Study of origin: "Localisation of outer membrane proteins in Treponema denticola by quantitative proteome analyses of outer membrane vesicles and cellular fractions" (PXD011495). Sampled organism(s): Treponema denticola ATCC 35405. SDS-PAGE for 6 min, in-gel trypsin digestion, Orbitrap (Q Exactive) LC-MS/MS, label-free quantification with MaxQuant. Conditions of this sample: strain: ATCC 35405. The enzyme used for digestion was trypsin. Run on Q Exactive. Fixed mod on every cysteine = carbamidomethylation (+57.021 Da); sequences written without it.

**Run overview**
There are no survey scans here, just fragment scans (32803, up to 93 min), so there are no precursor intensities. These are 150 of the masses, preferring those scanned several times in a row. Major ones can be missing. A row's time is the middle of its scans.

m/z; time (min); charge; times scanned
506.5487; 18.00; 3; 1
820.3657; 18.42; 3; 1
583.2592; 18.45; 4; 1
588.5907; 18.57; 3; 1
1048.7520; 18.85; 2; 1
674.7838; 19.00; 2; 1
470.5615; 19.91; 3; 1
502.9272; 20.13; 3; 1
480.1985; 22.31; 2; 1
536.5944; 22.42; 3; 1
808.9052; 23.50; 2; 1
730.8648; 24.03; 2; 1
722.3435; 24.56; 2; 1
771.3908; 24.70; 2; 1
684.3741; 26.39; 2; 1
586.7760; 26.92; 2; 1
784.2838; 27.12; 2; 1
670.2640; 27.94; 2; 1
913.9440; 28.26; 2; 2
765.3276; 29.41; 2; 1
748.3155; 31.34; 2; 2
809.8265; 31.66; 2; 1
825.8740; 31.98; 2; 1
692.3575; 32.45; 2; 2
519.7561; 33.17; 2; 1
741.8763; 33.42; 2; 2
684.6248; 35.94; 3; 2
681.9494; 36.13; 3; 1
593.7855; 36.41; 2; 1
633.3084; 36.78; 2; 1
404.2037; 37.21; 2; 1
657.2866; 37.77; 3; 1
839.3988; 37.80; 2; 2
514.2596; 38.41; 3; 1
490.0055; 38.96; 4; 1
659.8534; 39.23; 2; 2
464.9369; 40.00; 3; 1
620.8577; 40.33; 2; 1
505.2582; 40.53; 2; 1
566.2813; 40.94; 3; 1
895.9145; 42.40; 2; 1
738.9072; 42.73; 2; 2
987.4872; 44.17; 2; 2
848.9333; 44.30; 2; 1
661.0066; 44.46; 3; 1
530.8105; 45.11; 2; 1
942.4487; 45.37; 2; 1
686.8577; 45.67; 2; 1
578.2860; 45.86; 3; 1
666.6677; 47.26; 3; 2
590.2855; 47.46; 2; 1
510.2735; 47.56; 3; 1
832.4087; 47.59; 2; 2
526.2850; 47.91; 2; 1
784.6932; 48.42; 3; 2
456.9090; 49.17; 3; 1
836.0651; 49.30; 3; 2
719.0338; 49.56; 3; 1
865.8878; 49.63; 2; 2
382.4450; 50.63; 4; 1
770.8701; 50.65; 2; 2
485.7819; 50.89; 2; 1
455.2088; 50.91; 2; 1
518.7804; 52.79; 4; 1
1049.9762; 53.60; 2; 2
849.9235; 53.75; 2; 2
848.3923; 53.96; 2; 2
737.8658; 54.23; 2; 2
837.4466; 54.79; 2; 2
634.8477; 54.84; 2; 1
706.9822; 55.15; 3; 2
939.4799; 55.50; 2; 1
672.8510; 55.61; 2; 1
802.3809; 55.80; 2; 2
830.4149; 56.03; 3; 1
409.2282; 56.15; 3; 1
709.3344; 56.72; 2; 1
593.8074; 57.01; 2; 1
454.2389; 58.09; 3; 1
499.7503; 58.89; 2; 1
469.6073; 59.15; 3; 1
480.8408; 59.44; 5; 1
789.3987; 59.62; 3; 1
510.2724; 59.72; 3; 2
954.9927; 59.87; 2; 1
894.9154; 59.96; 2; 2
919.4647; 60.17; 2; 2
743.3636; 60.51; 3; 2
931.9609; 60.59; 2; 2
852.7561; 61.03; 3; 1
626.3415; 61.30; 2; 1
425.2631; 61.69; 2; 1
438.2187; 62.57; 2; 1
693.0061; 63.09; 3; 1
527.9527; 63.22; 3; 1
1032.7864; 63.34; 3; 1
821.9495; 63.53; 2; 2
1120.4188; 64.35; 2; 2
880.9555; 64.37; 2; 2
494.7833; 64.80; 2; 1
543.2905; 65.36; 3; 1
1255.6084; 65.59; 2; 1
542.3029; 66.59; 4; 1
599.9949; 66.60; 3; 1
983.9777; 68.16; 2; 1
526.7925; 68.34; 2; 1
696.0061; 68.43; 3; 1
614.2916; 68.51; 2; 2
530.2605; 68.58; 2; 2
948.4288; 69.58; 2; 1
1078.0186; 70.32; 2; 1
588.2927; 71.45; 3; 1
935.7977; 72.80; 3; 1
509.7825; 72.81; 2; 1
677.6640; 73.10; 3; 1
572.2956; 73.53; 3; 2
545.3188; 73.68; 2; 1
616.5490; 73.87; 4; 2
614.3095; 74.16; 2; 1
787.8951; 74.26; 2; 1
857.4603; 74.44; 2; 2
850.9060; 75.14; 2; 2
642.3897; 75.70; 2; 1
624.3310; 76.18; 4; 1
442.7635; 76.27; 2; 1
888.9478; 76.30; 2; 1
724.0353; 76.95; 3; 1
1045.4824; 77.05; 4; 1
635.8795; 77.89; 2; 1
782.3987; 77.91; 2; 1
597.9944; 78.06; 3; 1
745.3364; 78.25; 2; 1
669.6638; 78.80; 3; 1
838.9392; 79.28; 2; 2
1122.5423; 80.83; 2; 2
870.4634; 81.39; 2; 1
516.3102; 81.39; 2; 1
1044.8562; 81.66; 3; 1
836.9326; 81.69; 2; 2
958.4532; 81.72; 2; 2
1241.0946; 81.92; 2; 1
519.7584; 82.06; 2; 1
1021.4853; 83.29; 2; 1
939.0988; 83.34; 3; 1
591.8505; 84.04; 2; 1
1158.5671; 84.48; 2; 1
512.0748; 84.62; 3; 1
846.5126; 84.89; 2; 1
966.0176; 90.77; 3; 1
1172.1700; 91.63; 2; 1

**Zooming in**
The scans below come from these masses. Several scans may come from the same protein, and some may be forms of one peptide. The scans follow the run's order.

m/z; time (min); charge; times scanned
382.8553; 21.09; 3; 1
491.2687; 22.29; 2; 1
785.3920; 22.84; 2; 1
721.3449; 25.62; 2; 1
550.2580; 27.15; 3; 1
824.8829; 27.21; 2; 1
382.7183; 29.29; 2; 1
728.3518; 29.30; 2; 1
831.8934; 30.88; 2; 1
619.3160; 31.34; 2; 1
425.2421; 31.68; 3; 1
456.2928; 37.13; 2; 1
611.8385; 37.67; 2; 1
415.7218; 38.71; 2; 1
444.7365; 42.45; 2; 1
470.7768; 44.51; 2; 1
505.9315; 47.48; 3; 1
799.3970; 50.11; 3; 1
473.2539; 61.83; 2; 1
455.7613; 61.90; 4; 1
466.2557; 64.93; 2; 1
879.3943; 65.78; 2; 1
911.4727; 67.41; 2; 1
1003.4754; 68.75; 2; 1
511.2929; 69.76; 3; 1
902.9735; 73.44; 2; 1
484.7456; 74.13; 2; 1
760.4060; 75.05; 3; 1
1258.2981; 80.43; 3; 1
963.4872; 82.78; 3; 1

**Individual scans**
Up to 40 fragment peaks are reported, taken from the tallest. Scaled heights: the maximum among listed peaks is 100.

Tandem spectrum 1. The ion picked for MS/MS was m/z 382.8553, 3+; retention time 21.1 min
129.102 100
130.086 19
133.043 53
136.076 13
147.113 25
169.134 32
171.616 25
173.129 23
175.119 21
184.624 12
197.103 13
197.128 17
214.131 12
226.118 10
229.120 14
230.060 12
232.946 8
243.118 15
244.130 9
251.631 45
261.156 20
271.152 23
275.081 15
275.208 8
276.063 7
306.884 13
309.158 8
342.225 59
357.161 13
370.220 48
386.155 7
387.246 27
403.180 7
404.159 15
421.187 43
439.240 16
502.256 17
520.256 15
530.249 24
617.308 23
Proposed sequence: GRGVCPVCNK
Estimated probability: 0.99
From: Uncharacterized protein (TDE_0793, Q73PK6)
Peak labels: 129.102 -> y1-H2O | 130.086 -> y1-NH3 | 133.043 -> imm C(cam) | 147.113 -> y1 | 197.103 -> b2-NH3 | 214.131 -> b2 | 244.130 -> y2-NH3 | 261.156 -> y2 | 271.152 -> b3 | 309.158 -> y5++ | 342.225 -> a4 | 357.161 -> internal-VCP | 370.220 -> b4 | 404.159 -> y3-NH3 | 421.187 -> y3 | 502.256 -> a5 | 520.256 -> y4 | 530.249 -> b5 | 617.308 -> y5

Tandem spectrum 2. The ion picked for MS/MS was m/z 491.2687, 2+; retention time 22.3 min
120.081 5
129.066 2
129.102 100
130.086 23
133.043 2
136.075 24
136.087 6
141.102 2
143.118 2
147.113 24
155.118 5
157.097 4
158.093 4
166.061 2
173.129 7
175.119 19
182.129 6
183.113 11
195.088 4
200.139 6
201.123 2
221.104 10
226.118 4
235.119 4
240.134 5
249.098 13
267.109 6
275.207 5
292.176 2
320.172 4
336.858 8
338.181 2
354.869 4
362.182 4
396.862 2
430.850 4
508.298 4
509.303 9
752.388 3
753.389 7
Proposed sequence: [Delta:H(2)C(2)]-HGVLGGCKK
Estimated probability: 0.85
From: Transketolase (tkt, Q73N48)
Peak labels: 129.102 -> y1-H2O | 130.086 -> y1-NH3 | 133.043 -> imm C(cam) | 136.087 -> a1 | 147.113 -> y1 | 221.104 -> b2 | 275.207 -> y2 | 292.176 -> a3 | 320.172 -> b3

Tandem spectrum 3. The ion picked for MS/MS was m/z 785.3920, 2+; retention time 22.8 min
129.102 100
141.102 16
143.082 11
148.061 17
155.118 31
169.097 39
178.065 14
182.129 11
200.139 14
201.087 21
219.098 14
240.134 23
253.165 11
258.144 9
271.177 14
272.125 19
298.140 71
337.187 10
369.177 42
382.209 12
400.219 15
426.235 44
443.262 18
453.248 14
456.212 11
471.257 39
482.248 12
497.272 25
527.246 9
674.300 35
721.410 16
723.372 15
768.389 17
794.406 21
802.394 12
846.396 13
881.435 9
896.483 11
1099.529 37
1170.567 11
Proposed sequence: KAAEAPAEKPAEASAE
Estimated probability: 0.99
From: Uncharacterized protein (TDE_0793, Q73PK6)
Peak labels: 148.061 -> y1 | 182.129 -> b2-H2O | 200.139 -> b2 | 201.087 -> y2-H2O | 219.098 -> y2 | 240.134 -> internal-APA | 253.165 -> b3-H2O | 271.177 -> b3 | 272.125 -> internal-AAE | 298.140 -> internal-EAP | 369.177 -> internal-AEAP | 382.209 -> b4-H2O | 400.219 -> b4 | 426.235 -> internal-PAEK | 443.262 -> a5 | 453.248 -> b5-H2O | 456.212 -> internal-PAEAS | 471.257 -> b5 | 497.272 -> b10++ | 527.246 -> internal-PAEASA | 674.300 -> y7 | 768.389 -> b8 | 802.394 -> y8 | 896.483 -> b9 | 1099.529 -> y11 | 1170.567 -> y12

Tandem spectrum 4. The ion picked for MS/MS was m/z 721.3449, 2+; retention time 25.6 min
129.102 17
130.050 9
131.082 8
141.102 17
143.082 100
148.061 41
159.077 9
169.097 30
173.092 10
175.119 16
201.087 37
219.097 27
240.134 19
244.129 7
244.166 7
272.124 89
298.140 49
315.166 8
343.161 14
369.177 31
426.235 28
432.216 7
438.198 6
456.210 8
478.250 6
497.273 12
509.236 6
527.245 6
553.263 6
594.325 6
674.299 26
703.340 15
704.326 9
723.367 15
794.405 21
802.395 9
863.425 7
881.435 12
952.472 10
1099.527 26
Relative to scan 3, this peptide measures about 128.09 Da lighter. The peaks in common include that scan's y1, y2, y7, y8 and y11. Moved by the same mass: that scan's b3 to 143.082 (b2 here), b4 to 272.124 (b3 here), b5 to 343.161 (b4 here).
Proposed sequence: AAEAPAEKPAEASAE
Estimated probability: 0.99
From: Uncharacterized protein (TDE_0793, Q73PK6)
Peak labels: 130.050 -> y1-H2O | 131.082 -> internal-AS-CO | 141.102 -> internal-AP-CO | 143.082 -> b2 | 148.061 -> y1 | 159.077 -> internal-AS | 169.097 -> internal-AP | 201.087 -> y2-H2O | 219.097 -> y2 | 240.134 -> internal-APA | 244.129 -> a3 | 272.124 -> b3 | 298.140 -> internal-EAP | 315.166 -> a4 | 343.161 -> b4 | 369.177 -> internal-AEAP | 426.235 -> internal-PAEK | 456.210 -> internal-PAEAS | 527.245 -> internal-PAEASA | 594.325 -> internal-PAEKPA | 674.299 -> y7 | 802.395 -> y8 | 1099.527 -> y11

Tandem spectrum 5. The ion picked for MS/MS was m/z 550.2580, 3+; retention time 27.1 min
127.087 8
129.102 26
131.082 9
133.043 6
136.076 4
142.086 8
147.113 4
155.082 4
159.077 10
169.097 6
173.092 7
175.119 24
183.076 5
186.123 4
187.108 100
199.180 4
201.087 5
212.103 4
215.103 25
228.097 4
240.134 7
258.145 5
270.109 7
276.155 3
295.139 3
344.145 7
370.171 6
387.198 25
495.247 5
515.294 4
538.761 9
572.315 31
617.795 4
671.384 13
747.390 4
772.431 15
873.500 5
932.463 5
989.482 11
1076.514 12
Proposed sequence: DVEASASGCTVGKPDR
Estimated probability: 0.99
From: Transketolase (tkt, Q73N48)
Peak labels: 131.082 -> internal-AS-CO | 133.043 -> imm C(cam) | 159.077 -> internal-AS | 173.092 -> internal-EA-CO | 175.119 -> y1 | 183.076 -> internal-EA-H2O | 186.123 -> internal-GK | 187.108 -> a2 | 201.087 -> internal-EA | 215.103 -> b2 | 240.134 -> internal-TVG-H2O | 258.145 -> internal-TVG | 344.145 -> b3 | 370.171 -> y3-NH3 | 387.198 -> y3 | 495.247 -> y9++ | 515.294 -> y4 | 538.761 -> y10++ | 572.315 -> y5 | 617.795 -> y12++ | 671.384 -> y6 | 772.431 -> y7 | 932.463 -> y8 | 989.482 -> y9 | 1076.514 -> y10

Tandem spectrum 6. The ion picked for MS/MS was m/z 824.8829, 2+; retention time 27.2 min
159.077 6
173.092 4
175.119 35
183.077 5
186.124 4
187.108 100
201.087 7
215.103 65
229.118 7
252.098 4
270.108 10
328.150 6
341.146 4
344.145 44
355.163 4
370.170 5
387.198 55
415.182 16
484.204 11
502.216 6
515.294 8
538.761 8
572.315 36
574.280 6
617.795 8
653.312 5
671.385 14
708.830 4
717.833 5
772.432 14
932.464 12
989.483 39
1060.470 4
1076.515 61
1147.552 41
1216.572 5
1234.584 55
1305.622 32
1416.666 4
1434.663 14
Same neutral mass as scan 5, at another charge and at about the same time. The peaks in common include scan 5's y5, y6, y7, y8, y9, y10, y10++ and y12++.
Proposed sequence: DVEASASGCTVGKPDR
Estimated probability: 0.99
From: Transketolase (tkt, Q73N48)
Peak labels: 159.077 -> internal-AS | 173.092 -> internal-EA-CO | 175.119 -> y1 | 183.077 -> internal-EA-H2O | 186.124 -> internal-GK | 187.108 -> a2 | 201.087 -> internal-EA | 215.103 -> b2 | 229.118 -> internal-VE | 344.145 -> b3 | 370.170 -> y3-NH3 | 387.198 -> y3 | 415.182 -> b4 | 484.204 -> b5-H2O | 502.216 -> b5 | 515.294 -> y4 | 538.761 -> y10++ | 572.315 -> y5 | 574.280 -> y11++ | 617.795 -> y12++ | 653.312 -> y13++ | 671.385 -> y6 | 708.830 -> y14-H2O++ | 717.833 -> y14++ | 772.432 -> y7 | 932.464 -> y8 | 989.483 -> y9 | 1076.515 -> y10 | 1147.552 -> y11 | 1216.572 -> y12-H2O | 1234.584 -> y12 | 1305.622 -> y13 | 1416.666 -> y14-H2O | 1434.663 -> y14

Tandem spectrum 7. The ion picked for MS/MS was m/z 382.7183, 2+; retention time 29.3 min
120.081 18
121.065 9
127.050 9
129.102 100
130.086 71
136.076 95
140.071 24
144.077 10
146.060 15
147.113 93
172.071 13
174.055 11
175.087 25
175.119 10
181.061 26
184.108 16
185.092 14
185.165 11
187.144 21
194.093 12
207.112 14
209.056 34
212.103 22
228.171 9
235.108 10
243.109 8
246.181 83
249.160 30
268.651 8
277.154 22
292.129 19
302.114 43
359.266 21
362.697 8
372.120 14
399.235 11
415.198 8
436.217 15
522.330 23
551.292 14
Proposed sequence: NGAYIVK
Estimated probability: 0.99
From: Transketolase (tkt, Q73N48)
Peak labels: 129.102 -> y1-H2O | 130.086 -> y1-NH3 | 136.076 -> imm Y | 144.077 -> a2 | 147.113 -> y1 | 172.071 -> b2 | 207.112 -> internal-AY-CO | 228.171 -> y2-H2O | 235.108 -> internal-AY | 243.109 -> b3 | 246.181 -> y2 | 249.160 -> internal-YI-CO | 277.154 -> internal-YI | 292.129 -> internal-GAY | 359.266 -> y3 | 522.330 -> y4

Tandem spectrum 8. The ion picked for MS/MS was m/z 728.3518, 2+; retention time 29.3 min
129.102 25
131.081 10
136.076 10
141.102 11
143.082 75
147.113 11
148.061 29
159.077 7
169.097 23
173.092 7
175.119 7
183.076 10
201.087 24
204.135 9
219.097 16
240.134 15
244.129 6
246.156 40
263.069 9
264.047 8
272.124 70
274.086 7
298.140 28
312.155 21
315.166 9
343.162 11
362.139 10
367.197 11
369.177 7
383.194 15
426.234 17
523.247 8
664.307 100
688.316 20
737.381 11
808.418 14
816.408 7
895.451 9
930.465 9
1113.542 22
Against scan 4, the neutral mass is about 14.01 Da heavier. The peaks in common include scan 4's b2, b3, b4, y1 and y2. Moved by the same mass: that scan's y7 to 688.316, y8 to 816.408, y11 to 1113.542.
Proposed sequence: AAEAPAEKPAE[Methyl]ASAE
Estimated probability: 0.80
From: Uncharacterized protein (TDE_0793, Q73PK6), if the peptide is right
Peak labels: 143.082 -> b2 | 148.061 -> y1 | 201.087 -> y2-H2O | 219.097 -> y2 | 240.134 -> internal-APA | 244.129 -> a3 | 272.124 -> b3 | 298.140 -> internal-EAP | 312.155 -> internal-PAE[Methyl] | 315.166 -> a4 | 343.162 -> b4 | 369.177 -> internal-AEAP | 383.194 -> internal-PAE[Methyl]A | 426.234 -> internal-PAEK | 688.316 -> y7 | 816.408 -> y8 | 1113.542 -> y11

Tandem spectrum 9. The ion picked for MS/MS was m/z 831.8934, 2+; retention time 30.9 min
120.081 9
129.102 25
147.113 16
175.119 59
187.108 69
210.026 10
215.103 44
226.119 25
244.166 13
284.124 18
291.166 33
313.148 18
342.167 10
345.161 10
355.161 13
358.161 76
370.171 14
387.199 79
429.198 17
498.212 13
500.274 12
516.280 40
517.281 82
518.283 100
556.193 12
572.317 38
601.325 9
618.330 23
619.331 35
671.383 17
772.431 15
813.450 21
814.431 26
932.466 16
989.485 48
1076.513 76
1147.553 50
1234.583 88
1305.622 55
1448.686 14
Compared with scan 5, the neutral mass is about 14.02 Da heavier. The peaks in common include that scan's y1, y3, y5, y6, y7, y8, y9 and y10. Shifted by that mass: scan 5's b3 to 358.161.
Proposed sequence: DVE[Methyl]ASASGCTVGKPDR
Estimated probability: 0.90
From: Transketolase (tkt, Q73N48)
Peak labels: 175.119 -> y1 | 187.108 -> a2 | 215.103 -> b2 | 358.161 -> b3 | 370.171 -> y3-NH3 | 387.199 -> y3 | 429.198 -> b4 | 572.317 -> y5 | 671.383 -> y6 | 772.431 -> y7 | 932.466 -> y8 | 989.485 -> y9 | 1076.513 -> y10 | 1147.553 -> y11 | 1234.583 -> y12 | 1305.622 -> y13 | 1448.686 -> y14

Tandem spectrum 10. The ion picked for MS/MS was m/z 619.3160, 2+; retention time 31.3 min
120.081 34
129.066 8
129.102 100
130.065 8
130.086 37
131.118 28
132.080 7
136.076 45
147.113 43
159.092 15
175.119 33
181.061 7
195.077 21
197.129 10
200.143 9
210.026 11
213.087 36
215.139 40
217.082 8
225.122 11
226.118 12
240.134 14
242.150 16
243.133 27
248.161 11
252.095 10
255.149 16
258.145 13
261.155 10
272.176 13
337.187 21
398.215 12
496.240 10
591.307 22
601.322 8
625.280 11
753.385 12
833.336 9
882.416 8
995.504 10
Proposed sequence: IELEKEGYEK
Estimated probability: 0.90
From: Uncharacterized protein (TDE_1552, Q73MF6)
Peak labels: 129.102 -> y1-H2O | 130.086 -> y1-NH3 | 136.076 -> imm Y | 147.113 -> y1 | 215.139 -> a2 | 225.122 -> b2-H2O | 243.133 -> b2 | 258.145 -> y2-H2O | 496.240 -> y4 | 625.280 -> y5 | 753.385 -> y6 | 882.416 -> y7 | 995.504 -> y8

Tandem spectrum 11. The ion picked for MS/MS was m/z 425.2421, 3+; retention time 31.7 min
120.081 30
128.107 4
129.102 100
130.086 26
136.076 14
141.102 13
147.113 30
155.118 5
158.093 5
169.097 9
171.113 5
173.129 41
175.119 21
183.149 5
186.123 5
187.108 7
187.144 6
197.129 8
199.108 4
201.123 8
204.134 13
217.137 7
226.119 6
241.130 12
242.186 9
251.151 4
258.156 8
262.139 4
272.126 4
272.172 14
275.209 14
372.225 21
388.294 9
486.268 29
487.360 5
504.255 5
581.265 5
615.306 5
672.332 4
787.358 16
Proposed sequence: TRLDEGDVLKK
Estimated probability: 0.99
From: YicC family protein (TDE_1086, Q73NR6)
Peak labels: 129.102 -> y1-H2O | 130.086 -> y1-NH3 | 147.113 -> y1 | 186.123 -> b3++ | 241.130 -> b2-NH3 | 258.156 -> b2 | 272.126 -> internal-GDV | 275.209 -> y2 | 388.294 -> y3 | 486.268 -> b4 | 487.360 -> y4 | 615.306 -> b5 | 672.332 -> b6 | 787.358 -> b7

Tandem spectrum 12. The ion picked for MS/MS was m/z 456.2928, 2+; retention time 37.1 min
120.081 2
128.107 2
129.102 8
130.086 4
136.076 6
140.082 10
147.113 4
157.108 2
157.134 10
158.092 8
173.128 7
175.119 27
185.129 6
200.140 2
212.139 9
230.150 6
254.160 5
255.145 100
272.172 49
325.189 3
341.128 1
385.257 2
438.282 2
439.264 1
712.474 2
Proposed sequence: no reliable match

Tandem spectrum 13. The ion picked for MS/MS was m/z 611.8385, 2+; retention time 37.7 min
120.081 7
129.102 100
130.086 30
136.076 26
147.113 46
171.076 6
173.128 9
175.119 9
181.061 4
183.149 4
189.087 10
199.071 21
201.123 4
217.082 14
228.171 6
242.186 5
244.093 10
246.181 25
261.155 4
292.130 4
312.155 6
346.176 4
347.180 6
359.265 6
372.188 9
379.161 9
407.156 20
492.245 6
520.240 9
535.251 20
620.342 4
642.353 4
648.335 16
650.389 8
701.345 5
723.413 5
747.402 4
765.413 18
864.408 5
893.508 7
Compared with scan 7, this peptide measures about 458.24 Da heavier. Recurring here: scan 7's y1, y2 and y3. Moved by the same mass: scan 7's b3 to 701.345 (b7 here).
Proposed sequence: ESIKN[Deamidated]GAYIVK
Estimated probability: 0.99
From: Transketolase (tkt, Q73N48)
Peak labels: 129.102 -> y1-H2O | 130.086 -> y1-NH3 | 136.076 -> imm Y | 147.113 -> y1 | 173.128 -> internal-SI-CO | 189.087 -> a2 | 199.071 -> b2-H2O | 201.123 -> internal-SI | 217.082 -> b2 | 228.171 -> y2-H2O | 242.186 -> internal-IK | 244.093 -> internal-N[Deamidated]GA | 246.181 -> y2 | 292.130 -> internal-GAY | 312.155 -> b3-H2O | 359.265 -> y3 | 372.188 -> internal-KN[Deamidated]GA | 407.156 -> internal-N[Deamidated]GAY | 650.389 -> y6 | 701.345 -> b7 | 765.413 -> y7 | 864.408 -> b8 | 893.508 -> y8

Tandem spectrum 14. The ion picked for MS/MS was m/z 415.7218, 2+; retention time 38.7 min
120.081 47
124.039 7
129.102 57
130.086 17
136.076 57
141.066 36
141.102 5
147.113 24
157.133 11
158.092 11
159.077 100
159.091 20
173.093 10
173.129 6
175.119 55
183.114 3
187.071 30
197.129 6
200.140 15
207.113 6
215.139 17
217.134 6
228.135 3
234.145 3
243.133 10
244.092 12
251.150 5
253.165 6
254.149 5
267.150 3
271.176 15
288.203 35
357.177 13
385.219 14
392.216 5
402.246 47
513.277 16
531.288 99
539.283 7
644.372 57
Proposed sequence: DALENIR
Estimated probability: 0.98
From: YicC family protein (TDE_1086, Q73NR6)
Peak labels: 158.092 -> y1-NH3 | 159.077 -> a2 | 175.119 -> y1 | 187.071 -> b2 | 200.140 -> internal-NI-CO | 215.139 -> internal-LE-CO | 228.135 -> internal-NI | 243.133 -> internal-LE | 244.092 -> internal-EN | 271.176 -> y2-NH3 | 288.203 -> y2 | 357.177 -> internal-LEN | 385.219 -> y3-NH3 | 402.246 -> y3 | 513.277 -> y4-H2O | 531.288 -> y4 | 644.372 -> y5

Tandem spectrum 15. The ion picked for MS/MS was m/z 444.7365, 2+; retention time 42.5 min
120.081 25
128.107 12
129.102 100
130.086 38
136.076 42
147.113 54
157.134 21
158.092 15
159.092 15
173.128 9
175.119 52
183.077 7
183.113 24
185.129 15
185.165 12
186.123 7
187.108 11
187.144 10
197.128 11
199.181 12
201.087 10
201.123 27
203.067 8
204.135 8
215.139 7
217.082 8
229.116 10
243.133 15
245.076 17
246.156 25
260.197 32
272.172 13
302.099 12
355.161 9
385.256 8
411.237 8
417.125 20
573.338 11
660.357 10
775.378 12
Proposed sequence: LDEGDVLK
Estimated probability: 0.98
From: YicC family protein (TDE_1086, Q73NR6)
Peak labels: 129.102 -> y1-H2O | 130.086 -> y1-NH3 | 147.113 -> y1 | 201.123 -> a2 | 229.116 -> b2 | 260.197 -> y2 | 302.099 -> internal-DEG | 417.125 -> internal-DEGD | 660.357 -> y6 | 775.378 -> y7

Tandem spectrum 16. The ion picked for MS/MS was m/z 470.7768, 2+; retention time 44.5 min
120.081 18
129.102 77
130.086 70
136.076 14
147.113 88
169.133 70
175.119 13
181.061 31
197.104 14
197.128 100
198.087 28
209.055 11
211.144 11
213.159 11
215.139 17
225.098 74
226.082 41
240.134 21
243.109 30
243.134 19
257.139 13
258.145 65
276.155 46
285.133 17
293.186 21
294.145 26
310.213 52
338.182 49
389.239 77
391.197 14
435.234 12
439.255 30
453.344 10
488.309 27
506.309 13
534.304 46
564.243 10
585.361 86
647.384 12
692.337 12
Proposed sequence: QNLPVLEK
Estimated probability: 0.99
From: Transketolase (tkt, Q73N48)
Peak labels: 129.102 -> y1-H2O | 130.086 -> y1-NH3 | 147.113 -> y1 | 169.133 -> internal-PV-CO | 197.128 -> internal-PV | 211.144 -> internal-LP | 213.159 -> internal-VL | 215.139 -> internal-LE-CO | 225.098 -> b2-H2O | 226.082 -> b2-NH3 | 243.109 -> b2 | 243.134 -> internal-LE | 258.145 -> y2-H2O | 276.155 -> y2 | 293.186 -> y5++ | 310.213 -> internal-LPV | 338.182 -> b3-H2O | 389.239 -> y3 | 435.234 -> b4-H2O | 439.255 -> internal-PVLE | 488.309 -> y4 | 534.304 -> b5-H2O | 585.361 -> y5 | 647.384 -> b6-H2O

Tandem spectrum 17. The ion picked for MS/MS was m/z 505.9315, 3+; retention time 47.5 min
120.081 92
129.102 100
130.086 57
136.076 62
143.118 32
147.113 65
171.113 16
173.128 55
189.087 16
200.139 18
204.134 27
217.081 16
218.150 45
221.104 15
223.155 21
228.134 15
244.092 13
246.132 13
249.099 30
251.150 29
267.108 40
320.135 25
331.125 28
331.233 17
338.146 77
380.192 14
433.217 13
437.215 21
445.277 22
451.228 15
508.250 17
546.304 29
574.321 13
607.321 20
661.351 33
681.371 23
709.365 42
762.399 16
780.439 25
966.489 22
Proposed sequence: VAEHLGFTSENLAK
Estimated probability: 0.99
From: Transketolase (tkt, Q73N48)
Peak labels: 120.081 -> imm F | 129.102 -> y1-H2O | 130.086 -> y1-NH3 | 143.118 -> a2 | 147.113 -> y1 | 171.113 -> b2 | 200.139 -> y2-H2O | 218.150 -> y2 | 320.135 -> internal-AEH-H2O | 331.125 -> internal-SEN | 331.233 -> y3 | 338.146 -> internal-AEH | 380.192 -> internal-EHL | 437.215 -> b4 | 445.277 -> y4 | 451.228 -> internal-AEHL | 574.321 -> y5 | 607.321 -> b6 | 661.351 -> y6 | 762.399 -> y7 | 966.489 -> y9

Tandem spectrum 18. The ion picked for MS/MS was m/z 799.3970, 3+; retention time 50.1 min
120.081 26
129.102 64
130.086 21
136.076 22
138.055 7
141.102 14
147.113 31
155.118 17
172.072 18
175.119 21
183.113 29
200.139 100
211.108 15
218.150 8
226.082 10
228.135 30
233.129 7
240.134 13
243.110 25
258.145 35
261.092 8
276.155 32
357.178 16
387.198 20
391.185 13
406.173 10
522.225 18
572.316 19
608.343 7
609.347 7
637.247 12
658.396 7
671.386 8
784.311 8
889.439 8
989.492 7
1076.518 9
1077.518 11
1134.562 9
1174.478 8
Proposed sequence: NGAYIVKDVEASASGCTVGKPDR selected as M+2
Estimated probability: 0.90
From: Transketolase (tkt, Q73N48)
Peak labels: 136.076 -> imm Y | 172.072 -> b2 | 175.119 -> y1 | 226.082 -> b3-NH3 | 240.134 -> internal-TVG-H2O | 243.110 -> b3 | 258.145 -> internal-TVG | 387.198 -> y3 | 406.173 -> b4 | 572.316 -> y5 | 671.386 -> y6 | 989.492 -> y9 | 1076.518 -> y10 | 1077.518 -> y10 M+1

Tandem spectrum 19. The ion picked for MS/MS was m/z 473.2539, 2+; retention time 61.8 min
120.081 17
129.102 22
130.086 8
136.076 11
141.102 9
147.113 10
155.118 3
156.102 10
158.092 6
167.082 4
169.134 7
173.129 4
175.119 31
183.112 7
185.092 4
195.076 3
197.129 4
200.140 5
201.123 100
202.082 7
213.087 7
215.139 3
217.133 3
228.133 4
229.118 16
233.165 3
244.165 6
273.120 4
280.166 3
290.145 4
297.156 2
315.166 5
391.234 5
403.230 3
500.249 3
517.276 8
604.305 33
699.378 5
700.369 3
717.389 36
Proposed sequence: DILSNLDR
Estimated probability: 0.98
From: YicC family protein (TDE_1086, Q73NR6)
Peak labels: 158.092 -> y1-NH3 | 175.119 -> y1 | 200.140 -> internal-NL-CO | 201.123 -> a2 | 202.082 -> internal-SN | 228.133 -> internal-NL | 229.118 -> b2 | 273.120 -> y2-NH3 | 290.145 -> y2 | 297.156 -> internal-LSN-H2O | 315.166 -> internal-LSN | 403.230 -> y3 | 500.249 -> y4-NH3 | 517.276 -> y4 | 604.305 -> y5 | 699.378 -> y6-H2O | 700.369 -> y6-NH3 | 717.389 -> y6

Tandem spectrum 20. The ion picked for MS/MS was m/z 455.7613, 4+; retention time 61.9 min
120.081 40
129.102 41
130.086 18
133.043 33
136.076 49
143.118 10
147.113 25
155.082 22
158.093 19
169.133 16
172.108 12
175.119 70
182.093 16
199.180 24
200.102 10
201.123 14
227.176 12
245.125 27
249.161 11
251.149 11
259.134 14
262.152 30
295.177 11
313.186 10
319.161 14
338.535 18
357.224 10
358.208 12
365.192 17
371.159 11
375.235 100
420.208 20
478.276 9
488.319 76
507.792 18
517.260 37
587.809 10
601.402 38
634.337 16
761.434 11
Proposed sequence: QALLHKDGPVCLILSR
Estimated probability: 0.99
From: Transketolase (tkt, Q73N48)
Peak labels: 133.043 -> imm C(cam) | 155.082 -> internal-GP | 158.093 -> y1-NH3 | 172.108 -> a2 | 175.119 -> y1 | 182.093 -> b2-H2O | 199.180 -> internal-LL-CO | 200.102 -> b2 | 201.123 -> internal-LS | 227.176 -> internal-LL | 245.125 -> y2-NH3 | 251.149 -> internal-LH | 262.152 -> y2 | 295.177 -> b3-H2O | 313.186 -> b3 | 357.224 -> y3-H2O | 358.208 -> y3-NH3 | 375.235 -> y3 | 488.319 -> y4 | 507.792 -> y9++ | 601.402 -> y5 | 761.434 -> y6

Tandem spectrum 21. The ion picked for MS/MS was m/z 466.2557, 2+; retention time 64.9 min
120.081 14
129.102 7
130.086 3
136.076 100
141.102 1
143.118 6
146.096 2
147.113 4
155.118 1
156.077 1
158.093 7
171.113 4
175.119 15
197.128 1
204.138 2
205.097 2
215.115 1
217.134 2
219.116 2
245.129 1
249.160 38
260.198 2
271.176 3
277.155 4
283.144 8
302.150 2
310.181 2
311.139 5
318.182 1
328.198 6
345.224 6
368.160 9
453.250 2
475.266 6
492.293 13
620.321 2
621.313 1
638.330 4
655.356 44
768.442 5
Proposed sequence: YIYFGIR
Estimated probability: 0.99
From: Transketolase (tkt, Q73N48)
Peak labels: 120.081 -> imm F | 136.076 -> imm Y | 143.118 -> internal-GI-CO | 158.093 -> y1-NH3 | 171.113 -> internal-GI | 175.119 -> y1 | 205.097 -> internal-FG | 249.160 -> a2 | 271.176 -> y2-NH3 | 277.155 -> b2 | 283.144 -> internal-YF-CO | 311.139 -> internal-YF | 318.182 -> internal-FGI | 328.198 -> y3-NH3 | 345.224 -> y3 | 368.160 -> internal-YFG | 475.266 -> y4-NH3 | 492.293 -> y4 | 638.330 -> y5-NH3 | 655.356 -> y5 | 768.442 -> y6

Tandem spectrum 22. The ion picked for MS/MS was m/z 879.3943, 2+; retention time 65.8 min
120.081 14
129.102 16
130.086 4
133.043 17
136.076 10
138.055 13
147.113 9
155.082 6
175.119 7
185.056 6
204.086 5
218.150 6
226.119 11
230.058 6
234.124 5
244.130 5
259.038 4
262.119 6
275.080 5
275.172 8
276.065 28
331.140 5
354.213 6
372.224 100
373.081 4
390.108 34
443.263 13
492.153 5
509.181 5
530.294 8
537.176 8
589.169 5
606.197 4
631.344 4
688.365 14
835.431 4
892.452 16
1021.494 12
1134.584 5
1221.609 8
Proposed sequence: CDNFSIEGFGTSAPGAK
Estimated probability: 0.99
From: Transketolase (tkt, Q73N48)
Peak labels: 120.081 -> imm F | 129.102 -> y1-H2O | 130.086 -> y1-NH3 | 133.043 -> a1 | 147.113 -> y1 | 155.082 -> internal-PG | 218.150 -> y2 | 226.119 -> internal-APG | 234.124 -> internal-NF-CO | 262.119 -> internal-NF | 275.172 -> y3 | 276.065 -> b2 | 354.213 -> y4-H2O | 372.224 -> y4 | 373.081 -> b3-NH3 | 390.108 -> b3 | 443.263 -> y5 | 509.181 -> a4 | 530.294 -> y6 | 537.176 -> b4 | 606.197 -> b5-H2O | 631.344 -> y7 | 688.365 -> y8 | 835.431 -> y9 | 892.452 -> y10 | 1021.494 -> y11 | 1134.584 -> y12 | 1221.609 -> y13

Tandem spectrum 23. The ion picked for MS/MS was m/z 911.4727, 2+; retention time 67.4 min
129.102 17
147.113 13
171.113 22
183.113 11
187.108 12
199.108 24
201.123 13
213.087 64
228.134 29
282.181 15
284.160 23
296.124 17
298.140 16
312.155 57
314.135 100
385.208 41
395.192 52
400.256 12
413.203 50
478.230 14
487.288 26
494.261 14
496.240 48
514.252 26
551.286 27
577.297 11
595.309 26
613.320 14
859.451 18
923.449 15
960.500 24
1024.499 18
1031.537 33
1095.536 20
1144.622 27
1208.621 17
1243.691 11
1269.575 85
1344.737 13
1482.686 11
Proposed sequence: TPDVTVLATGSEVSM[Oxidation]AVK selected as M+1
Estimated probability: 0.99
From: Transketolase (tkt, Q73N48)
Peak labels: 129.102 -> y1-H2O | 147.113 -> y1 | 171.113 -> a2 | 183.113 -> internal-VT-H2O | 187.108 -> internal-VS | 199.108 -> b2 | 201.123 -> internal-VT | 213.087 -> internal-PD | 296.124 -> b3-H2O | 312.155 -> internal-PDV | 314.135 -> b3 | 385.208 -> a4 | 395.192 -> b4-H2O | 400.256 -> y4-CH4SO | 413.203 -> b4 | 487.288 -> y5-CH4SO | 496.240 -> b5-H2O | 514.252 -> b5 | 551.286 -> y5 | 595.309 -> b6-H2O | 613.320 -> b6 | 859.451 -> y9-CH4SO | 923.449 -> y9 | 960.500 -> y10-CH4SO | 1024.499 -> y10 | 1031.537 -> y11-CH4SO | 1095.536 -> y11 | 1144.622 -> y12-CH4SO | 1208.621 -> y12 | 1243.691 -> y13-CH4SO | 1344.737 -> y14-CH4SO

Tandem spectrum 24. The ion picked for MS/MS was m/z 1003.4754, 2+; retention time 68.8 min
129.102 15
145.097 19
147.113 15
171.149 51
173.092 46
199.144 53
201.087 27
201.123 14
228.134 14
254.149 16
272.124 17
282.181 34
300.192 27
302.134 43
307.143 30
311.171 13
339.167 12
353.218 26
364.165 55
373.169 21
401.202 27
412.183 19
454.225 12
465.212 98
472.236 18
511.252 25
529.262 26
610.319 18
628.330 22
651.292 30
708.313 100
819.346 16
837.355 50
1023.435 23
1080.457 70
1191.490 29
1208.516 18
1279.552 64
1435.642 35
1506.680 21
Proposed sequence: VVTAEAGVAQGWEGWTGCK
Estimated probability: 0.99
From: Transketolase (tkt, Q73N48)
Peak labels: 129.102 -> y1-H2O | 145.097 -> internal-TA-CO | 147.113 -> y1 | 171.149 -> a2 | 173.092 -> internal-TA | 199.144 -> b2 | 201.087 -> internal-AE | 201.123 -> internal-VT | 228.134 -> internal-AGV | 272.124 -> internal-AEA | 282.181 -> b3-H2O | 300.192 -> b3 | 302.134 -> internal-TAE | 307.143 -> y2 | 353.218 -> b4-H2O | 364.165 -> y3 | 373.169 -> internal-TAEA | 401.202 -> internal-VTAE | 465.212 -> y4 | 610.319 -> b7-H2O | 628.330 -> b7 | 651.292 -> y5 | 708.313 -> y6 | 819.346 -> y7-H2O | 837.355 -> y7 | 1023.435 -> y8 | 1080.457 -> y9 | 1191.490 -> y10-NH3 | 1208.516 -> y10 | 1279.552 -> y11 | 1435.642 -> y13 | 1506.680 -> y14

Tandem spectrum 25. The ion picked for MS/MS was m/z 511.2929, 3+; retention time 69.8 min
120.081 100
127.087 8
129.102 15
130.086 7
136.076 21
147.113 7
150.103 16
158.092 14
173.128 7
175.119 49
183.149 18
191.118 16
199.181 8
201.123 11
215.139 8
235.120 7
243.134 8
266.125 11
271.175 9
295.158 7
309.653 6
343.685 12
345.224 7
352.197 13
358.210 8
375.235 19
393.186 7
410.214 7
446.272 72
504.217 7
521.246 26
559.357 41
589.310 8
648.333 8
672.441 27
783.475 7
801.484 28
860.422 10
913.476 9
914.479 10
Proposed sequence: GPTHQPIELLASLR
Estimated probability: 0.99
From: Transketolase (tkt, Q73N48)
Peak labels: 127.087 -> a2 | 158.092 -> y1-NH3 | 173.128 -> internal-SL-CO | 175.119 -> y1 | 201.123 -> internal-SL | 215.139 -> internal-IE-CO | 243.134 -> internal-IE | 266.125 -> internal-HQ | 271.175 -> y2-NH3 | 309.653 -> b6++ | 358.210 -> y3-NH3 | 375.235 -> y3 | 393.186 -> b4 | 446.272 -> y4 | 504.217 -> b5-NH3 | 521.246 -> b5 | 559.357 -> y5 | 672.441 -> y6 | 783.475 -> y7-H2O | 801.484 -> y7 | 860.422 -> b8

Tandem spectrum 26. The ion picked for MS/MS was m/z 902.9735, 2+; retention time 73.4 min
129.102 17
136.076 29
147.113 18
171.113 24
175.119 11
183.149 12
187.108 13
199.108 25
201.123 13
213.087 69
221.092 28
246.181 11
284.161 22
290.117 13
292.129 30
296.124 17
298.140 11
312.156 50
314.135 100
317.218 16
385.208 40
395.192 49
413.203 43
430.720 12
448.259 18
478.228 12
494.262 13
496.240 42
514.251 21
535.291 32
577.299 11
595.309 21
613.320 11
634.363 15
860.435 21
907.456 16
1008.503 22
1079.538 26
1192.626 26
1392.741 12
Proposed sequence: TPDVTVLATGSEVSMAVK
Estimated probability: 0.99
From: Transketolase (tkt, Q73N48)
Peak labels: 129.102 -> y1-H2O | 147.113 -> y1 | 171.113 -> a2 | 187.108 -> internal-VS | 199.108 -> b2 | 201.123 -> internal-VT | 213.087 -> internal-PD | 246.181 -> y2 | 290.117 -> internal-SMA | 296.124 -> b3-H2O | 312.156 -> internal-PDV | 314.135 -> b3 | 317.218 -> y3 | 385.208 -> a4 | 395.192 -> b4-H2O | 413.203 -> b4 | 448.259 -> y4 | 496.240 -> b5-H2O | 514.251 -> b5 | 535.291 -> y5 | 595.309 -> b6-H2O | 613.320 -> b6 | 634.363 -> y6 | 907.456 -> y9 | 1008.503 -> y10 | 1079.538 -> y11 | 1192.626 -> y12 | 1392.741 -> y14

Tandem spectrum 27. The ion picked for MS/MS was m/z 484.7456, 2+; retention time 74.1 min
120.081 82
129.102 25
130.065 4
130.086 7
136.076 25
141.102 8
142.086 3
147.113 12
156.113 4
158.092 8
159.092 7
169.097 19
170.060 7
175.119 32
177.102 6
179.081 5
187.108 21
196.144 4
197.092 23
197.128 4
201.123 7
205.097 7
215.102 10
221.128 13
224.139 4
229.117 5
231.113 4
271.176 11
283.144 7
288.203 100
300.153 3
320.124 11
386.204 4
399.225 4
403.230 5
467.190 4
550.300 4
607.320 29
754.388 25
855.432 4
Proposed sequence: not identified

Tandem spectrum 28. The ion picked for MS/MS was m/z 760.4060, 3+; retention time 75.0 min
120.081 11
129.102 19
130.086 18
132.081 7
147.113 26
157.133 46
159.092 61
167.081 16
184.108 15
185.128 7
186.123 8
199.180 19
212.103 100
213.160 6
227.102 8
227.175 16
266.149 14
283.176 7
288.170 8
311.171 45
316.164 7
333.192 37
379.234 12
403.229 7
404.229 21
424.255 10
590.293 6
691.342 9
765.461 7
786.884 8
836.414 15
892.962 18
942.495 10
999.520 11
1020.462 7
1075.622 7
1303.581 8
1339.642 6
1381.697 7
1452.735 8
Proposed sequence: AIPNVLVLRPADAEETGEAWK
Estimated probability: 0.99
From: Transketolase (tkt, Q73N48)
Peak labels: 129.102 -> y1-H2O | 130.086 -> y1-NH3 | 147.113 -> y1 | 157.133 -> a2 | 159.092 -> imm W | 184.108 -> internal-PN-CO | 185.128 -> b2 | 212.103 -> internal-PN | 213.160 -> internal-VL | 311.171 -> internal-PNV | 316.164 -> y2-NH3 | 333.192 -> y2 | 404.229 -> y3 | 424.255 -> internal-IPNV | 590.293 -> y5 | 691.342 -> y6 | 786.884 -> y14++ | 836.414 -> y15++ | 892.962 -> y16++ | 942.495 -> y17++ | 999.520 -> y18++ | 1020.462 -> y9 | 1303.581 -> y12

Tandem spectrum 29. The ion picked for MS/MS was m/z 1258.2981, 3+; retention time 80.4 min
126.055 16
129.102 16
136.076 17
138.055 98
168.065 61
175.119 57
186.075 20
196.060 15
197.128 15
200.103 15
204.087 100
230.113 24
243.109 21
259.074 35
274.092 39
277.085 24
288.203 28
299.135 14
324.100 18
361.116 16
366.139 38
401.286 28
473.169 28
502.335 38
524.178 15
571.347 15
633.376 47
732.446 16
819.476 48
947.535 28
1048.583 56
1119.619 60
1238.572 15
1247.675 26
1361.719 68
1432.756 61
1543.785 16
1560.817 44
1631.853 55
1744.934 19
Proposed sequence: unidentified

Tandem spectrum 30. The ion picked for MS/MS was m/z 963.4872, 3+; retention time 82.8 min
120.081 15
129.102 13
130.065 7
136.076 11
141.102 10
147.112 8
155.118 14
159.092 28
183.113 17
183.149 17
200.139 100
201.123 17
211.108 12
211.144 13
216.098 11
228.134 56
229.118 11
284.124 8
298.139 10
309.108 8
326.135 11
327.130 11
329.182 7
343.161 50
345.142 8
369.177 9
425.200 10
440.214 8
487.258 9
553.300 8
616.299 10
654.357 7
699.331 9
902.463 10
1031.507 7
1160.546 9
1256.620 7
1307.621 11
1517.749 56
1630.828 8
Proposed sequence: NIDISAWENTLLPIFEETFTKYDK selected as M+1
Estimated probability: 0.98
From: YicC family protein (TDE_1086, Q73NR6)
Peak labels: 120.081 -> imm F | 129.102 -> y1-H2O | 136.076 -> imm Y | 147.112 -> y1 | 159.092 -> imm W | 183.113 -> internal-IS-H2O | 183.149 -> internal-LP-CO | 200.139 -> a2 | 201.123 -> internal-IS | 211.108 -> b2-NH3 | 211.144 -> internal-LP | 216.098 -> internal-NT | 228.134 -> b2 | 229.118 -> internal-ID | 326.135 -> b3-NH3 | 327.130 -> internal-ENT-H2O | 329.182 -> internal-NTL | 343.161 -> b3 | 345.142 -> internal-ENT | 425.200 -> y3 | 487.258 -> internal-PIFE | 553.300 -> y4 | 616.299 -> internal-PIFEE | 654.357 -> y5 | 902.463 -> y7 | 1031.507 -> y8 | 1160.546 -> y9 | 1307.621 -> y10 | 1517.749 -> y12 | 1630.828 -> y13

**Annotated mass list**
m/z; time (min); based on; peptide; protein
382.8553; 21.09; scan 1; GRGVCPVCNK; Uncharacterized protein (Q73PK6)
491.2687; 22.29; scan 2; [Delta:H(2)C(2)]-HGVLGGCKK; tkt
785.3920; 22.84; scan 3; KAAEAPAEKPAEASAE; Uncharacterized protein (Q73PK6)
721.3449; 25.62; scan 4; AAEAPAEKPAEASAE; Uncharacterized protein (Q73PK6)
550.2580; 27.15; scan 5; DVEASASGCTVGKPDR; tkt
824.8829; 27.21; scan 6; DVEASASGCTVGKPDR; tkt
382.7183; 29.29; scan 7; NGAYIVK; tkt
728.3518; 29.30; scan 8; AAEAPAEKPAE[Methyl]ASAE (uncertain); Uncharacterized protein (Q73PK6), if the peptide is right
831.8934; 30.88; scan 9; DVE[Methyl]ASASGCTVGKPDR; tkt
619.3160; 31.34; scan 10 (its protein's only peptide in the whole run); IELEKEGYEK; Uncharacterized protein (Q73MF6) (rests on one peptide)
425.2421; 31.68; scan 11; TRLDEGDVLKK; YicC family protein (Q73NR6)
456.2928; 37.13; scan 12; not assigned; -
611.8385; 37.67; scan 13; ESIKN[Deamidated]GAYIVK; tkt
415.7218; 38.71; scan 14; DALENIR; YicC family protein (Q73NR6)
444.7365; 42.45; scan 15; LDEGDVLK; YicC family protein (Q73NR6)
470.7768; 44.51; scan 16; QNLPVLEK; tkt
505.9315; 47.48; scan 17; VAEHLGFTSENLAK; tkt
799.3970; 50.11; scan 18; NGAYIVKDVEASASGCTVGKPDR selected as M+2; tkt
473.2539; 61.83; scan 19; DILSNLDR; YicC family protein (Q73NR6)
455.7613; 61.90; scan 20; QALLHKDGPVCLILSR; tkt
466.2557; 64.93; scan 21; YIYFGIR; tkt
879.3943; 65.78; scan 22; CDNFSIEGFGTSAPGAK; tkt
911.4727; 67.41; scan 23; TPDVTVLATGSEVSM[Oxidation]AVK selected as M+1; tkt
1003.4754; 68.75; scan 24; VVTAEAGVAQGWEGWTGCK; tkt
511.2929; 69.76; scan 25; GPTHQPIELLASLR; tkt
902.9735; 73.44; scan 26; TPDVTVLATGSEVSMAVK; tkt
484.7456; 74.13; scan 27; not assigned; -
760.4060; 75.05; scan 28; AIPNVLVLRPADAEETGEAWK; tkt
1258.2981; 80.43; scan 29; not assigned; -
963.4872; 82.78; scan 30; NIDISAWENTLLPIFEETFTKYDK selected as M+1; YicC family protein (Q73NR6)

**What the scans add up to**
- Scans 1, 3 and 4: 3 peptides of Uncharacterized protein (TDE_0793, Q73PK6). These scans cover residues 17-26 and 56-71 of its 71 residues. Scan 8 may belong here too.
- Scans 2, 5, 6, 7, 9, 13, 16, 17, 18, 20, 21, 22, 23, 24, 25, 26 and 28: 14 peptides of Transketolase (tkt, Q73N48). These scans cover residues 404-410, 470-528, 535-579, 609-617 and 621-670 of its 675 residues.
- Scans 11, 14, 15, 19 and 30: 5 peptides of YicC family protein (TDE_1086, Q73NR6). These scans cover residues 120-162 and 275-281 of its 288 residues.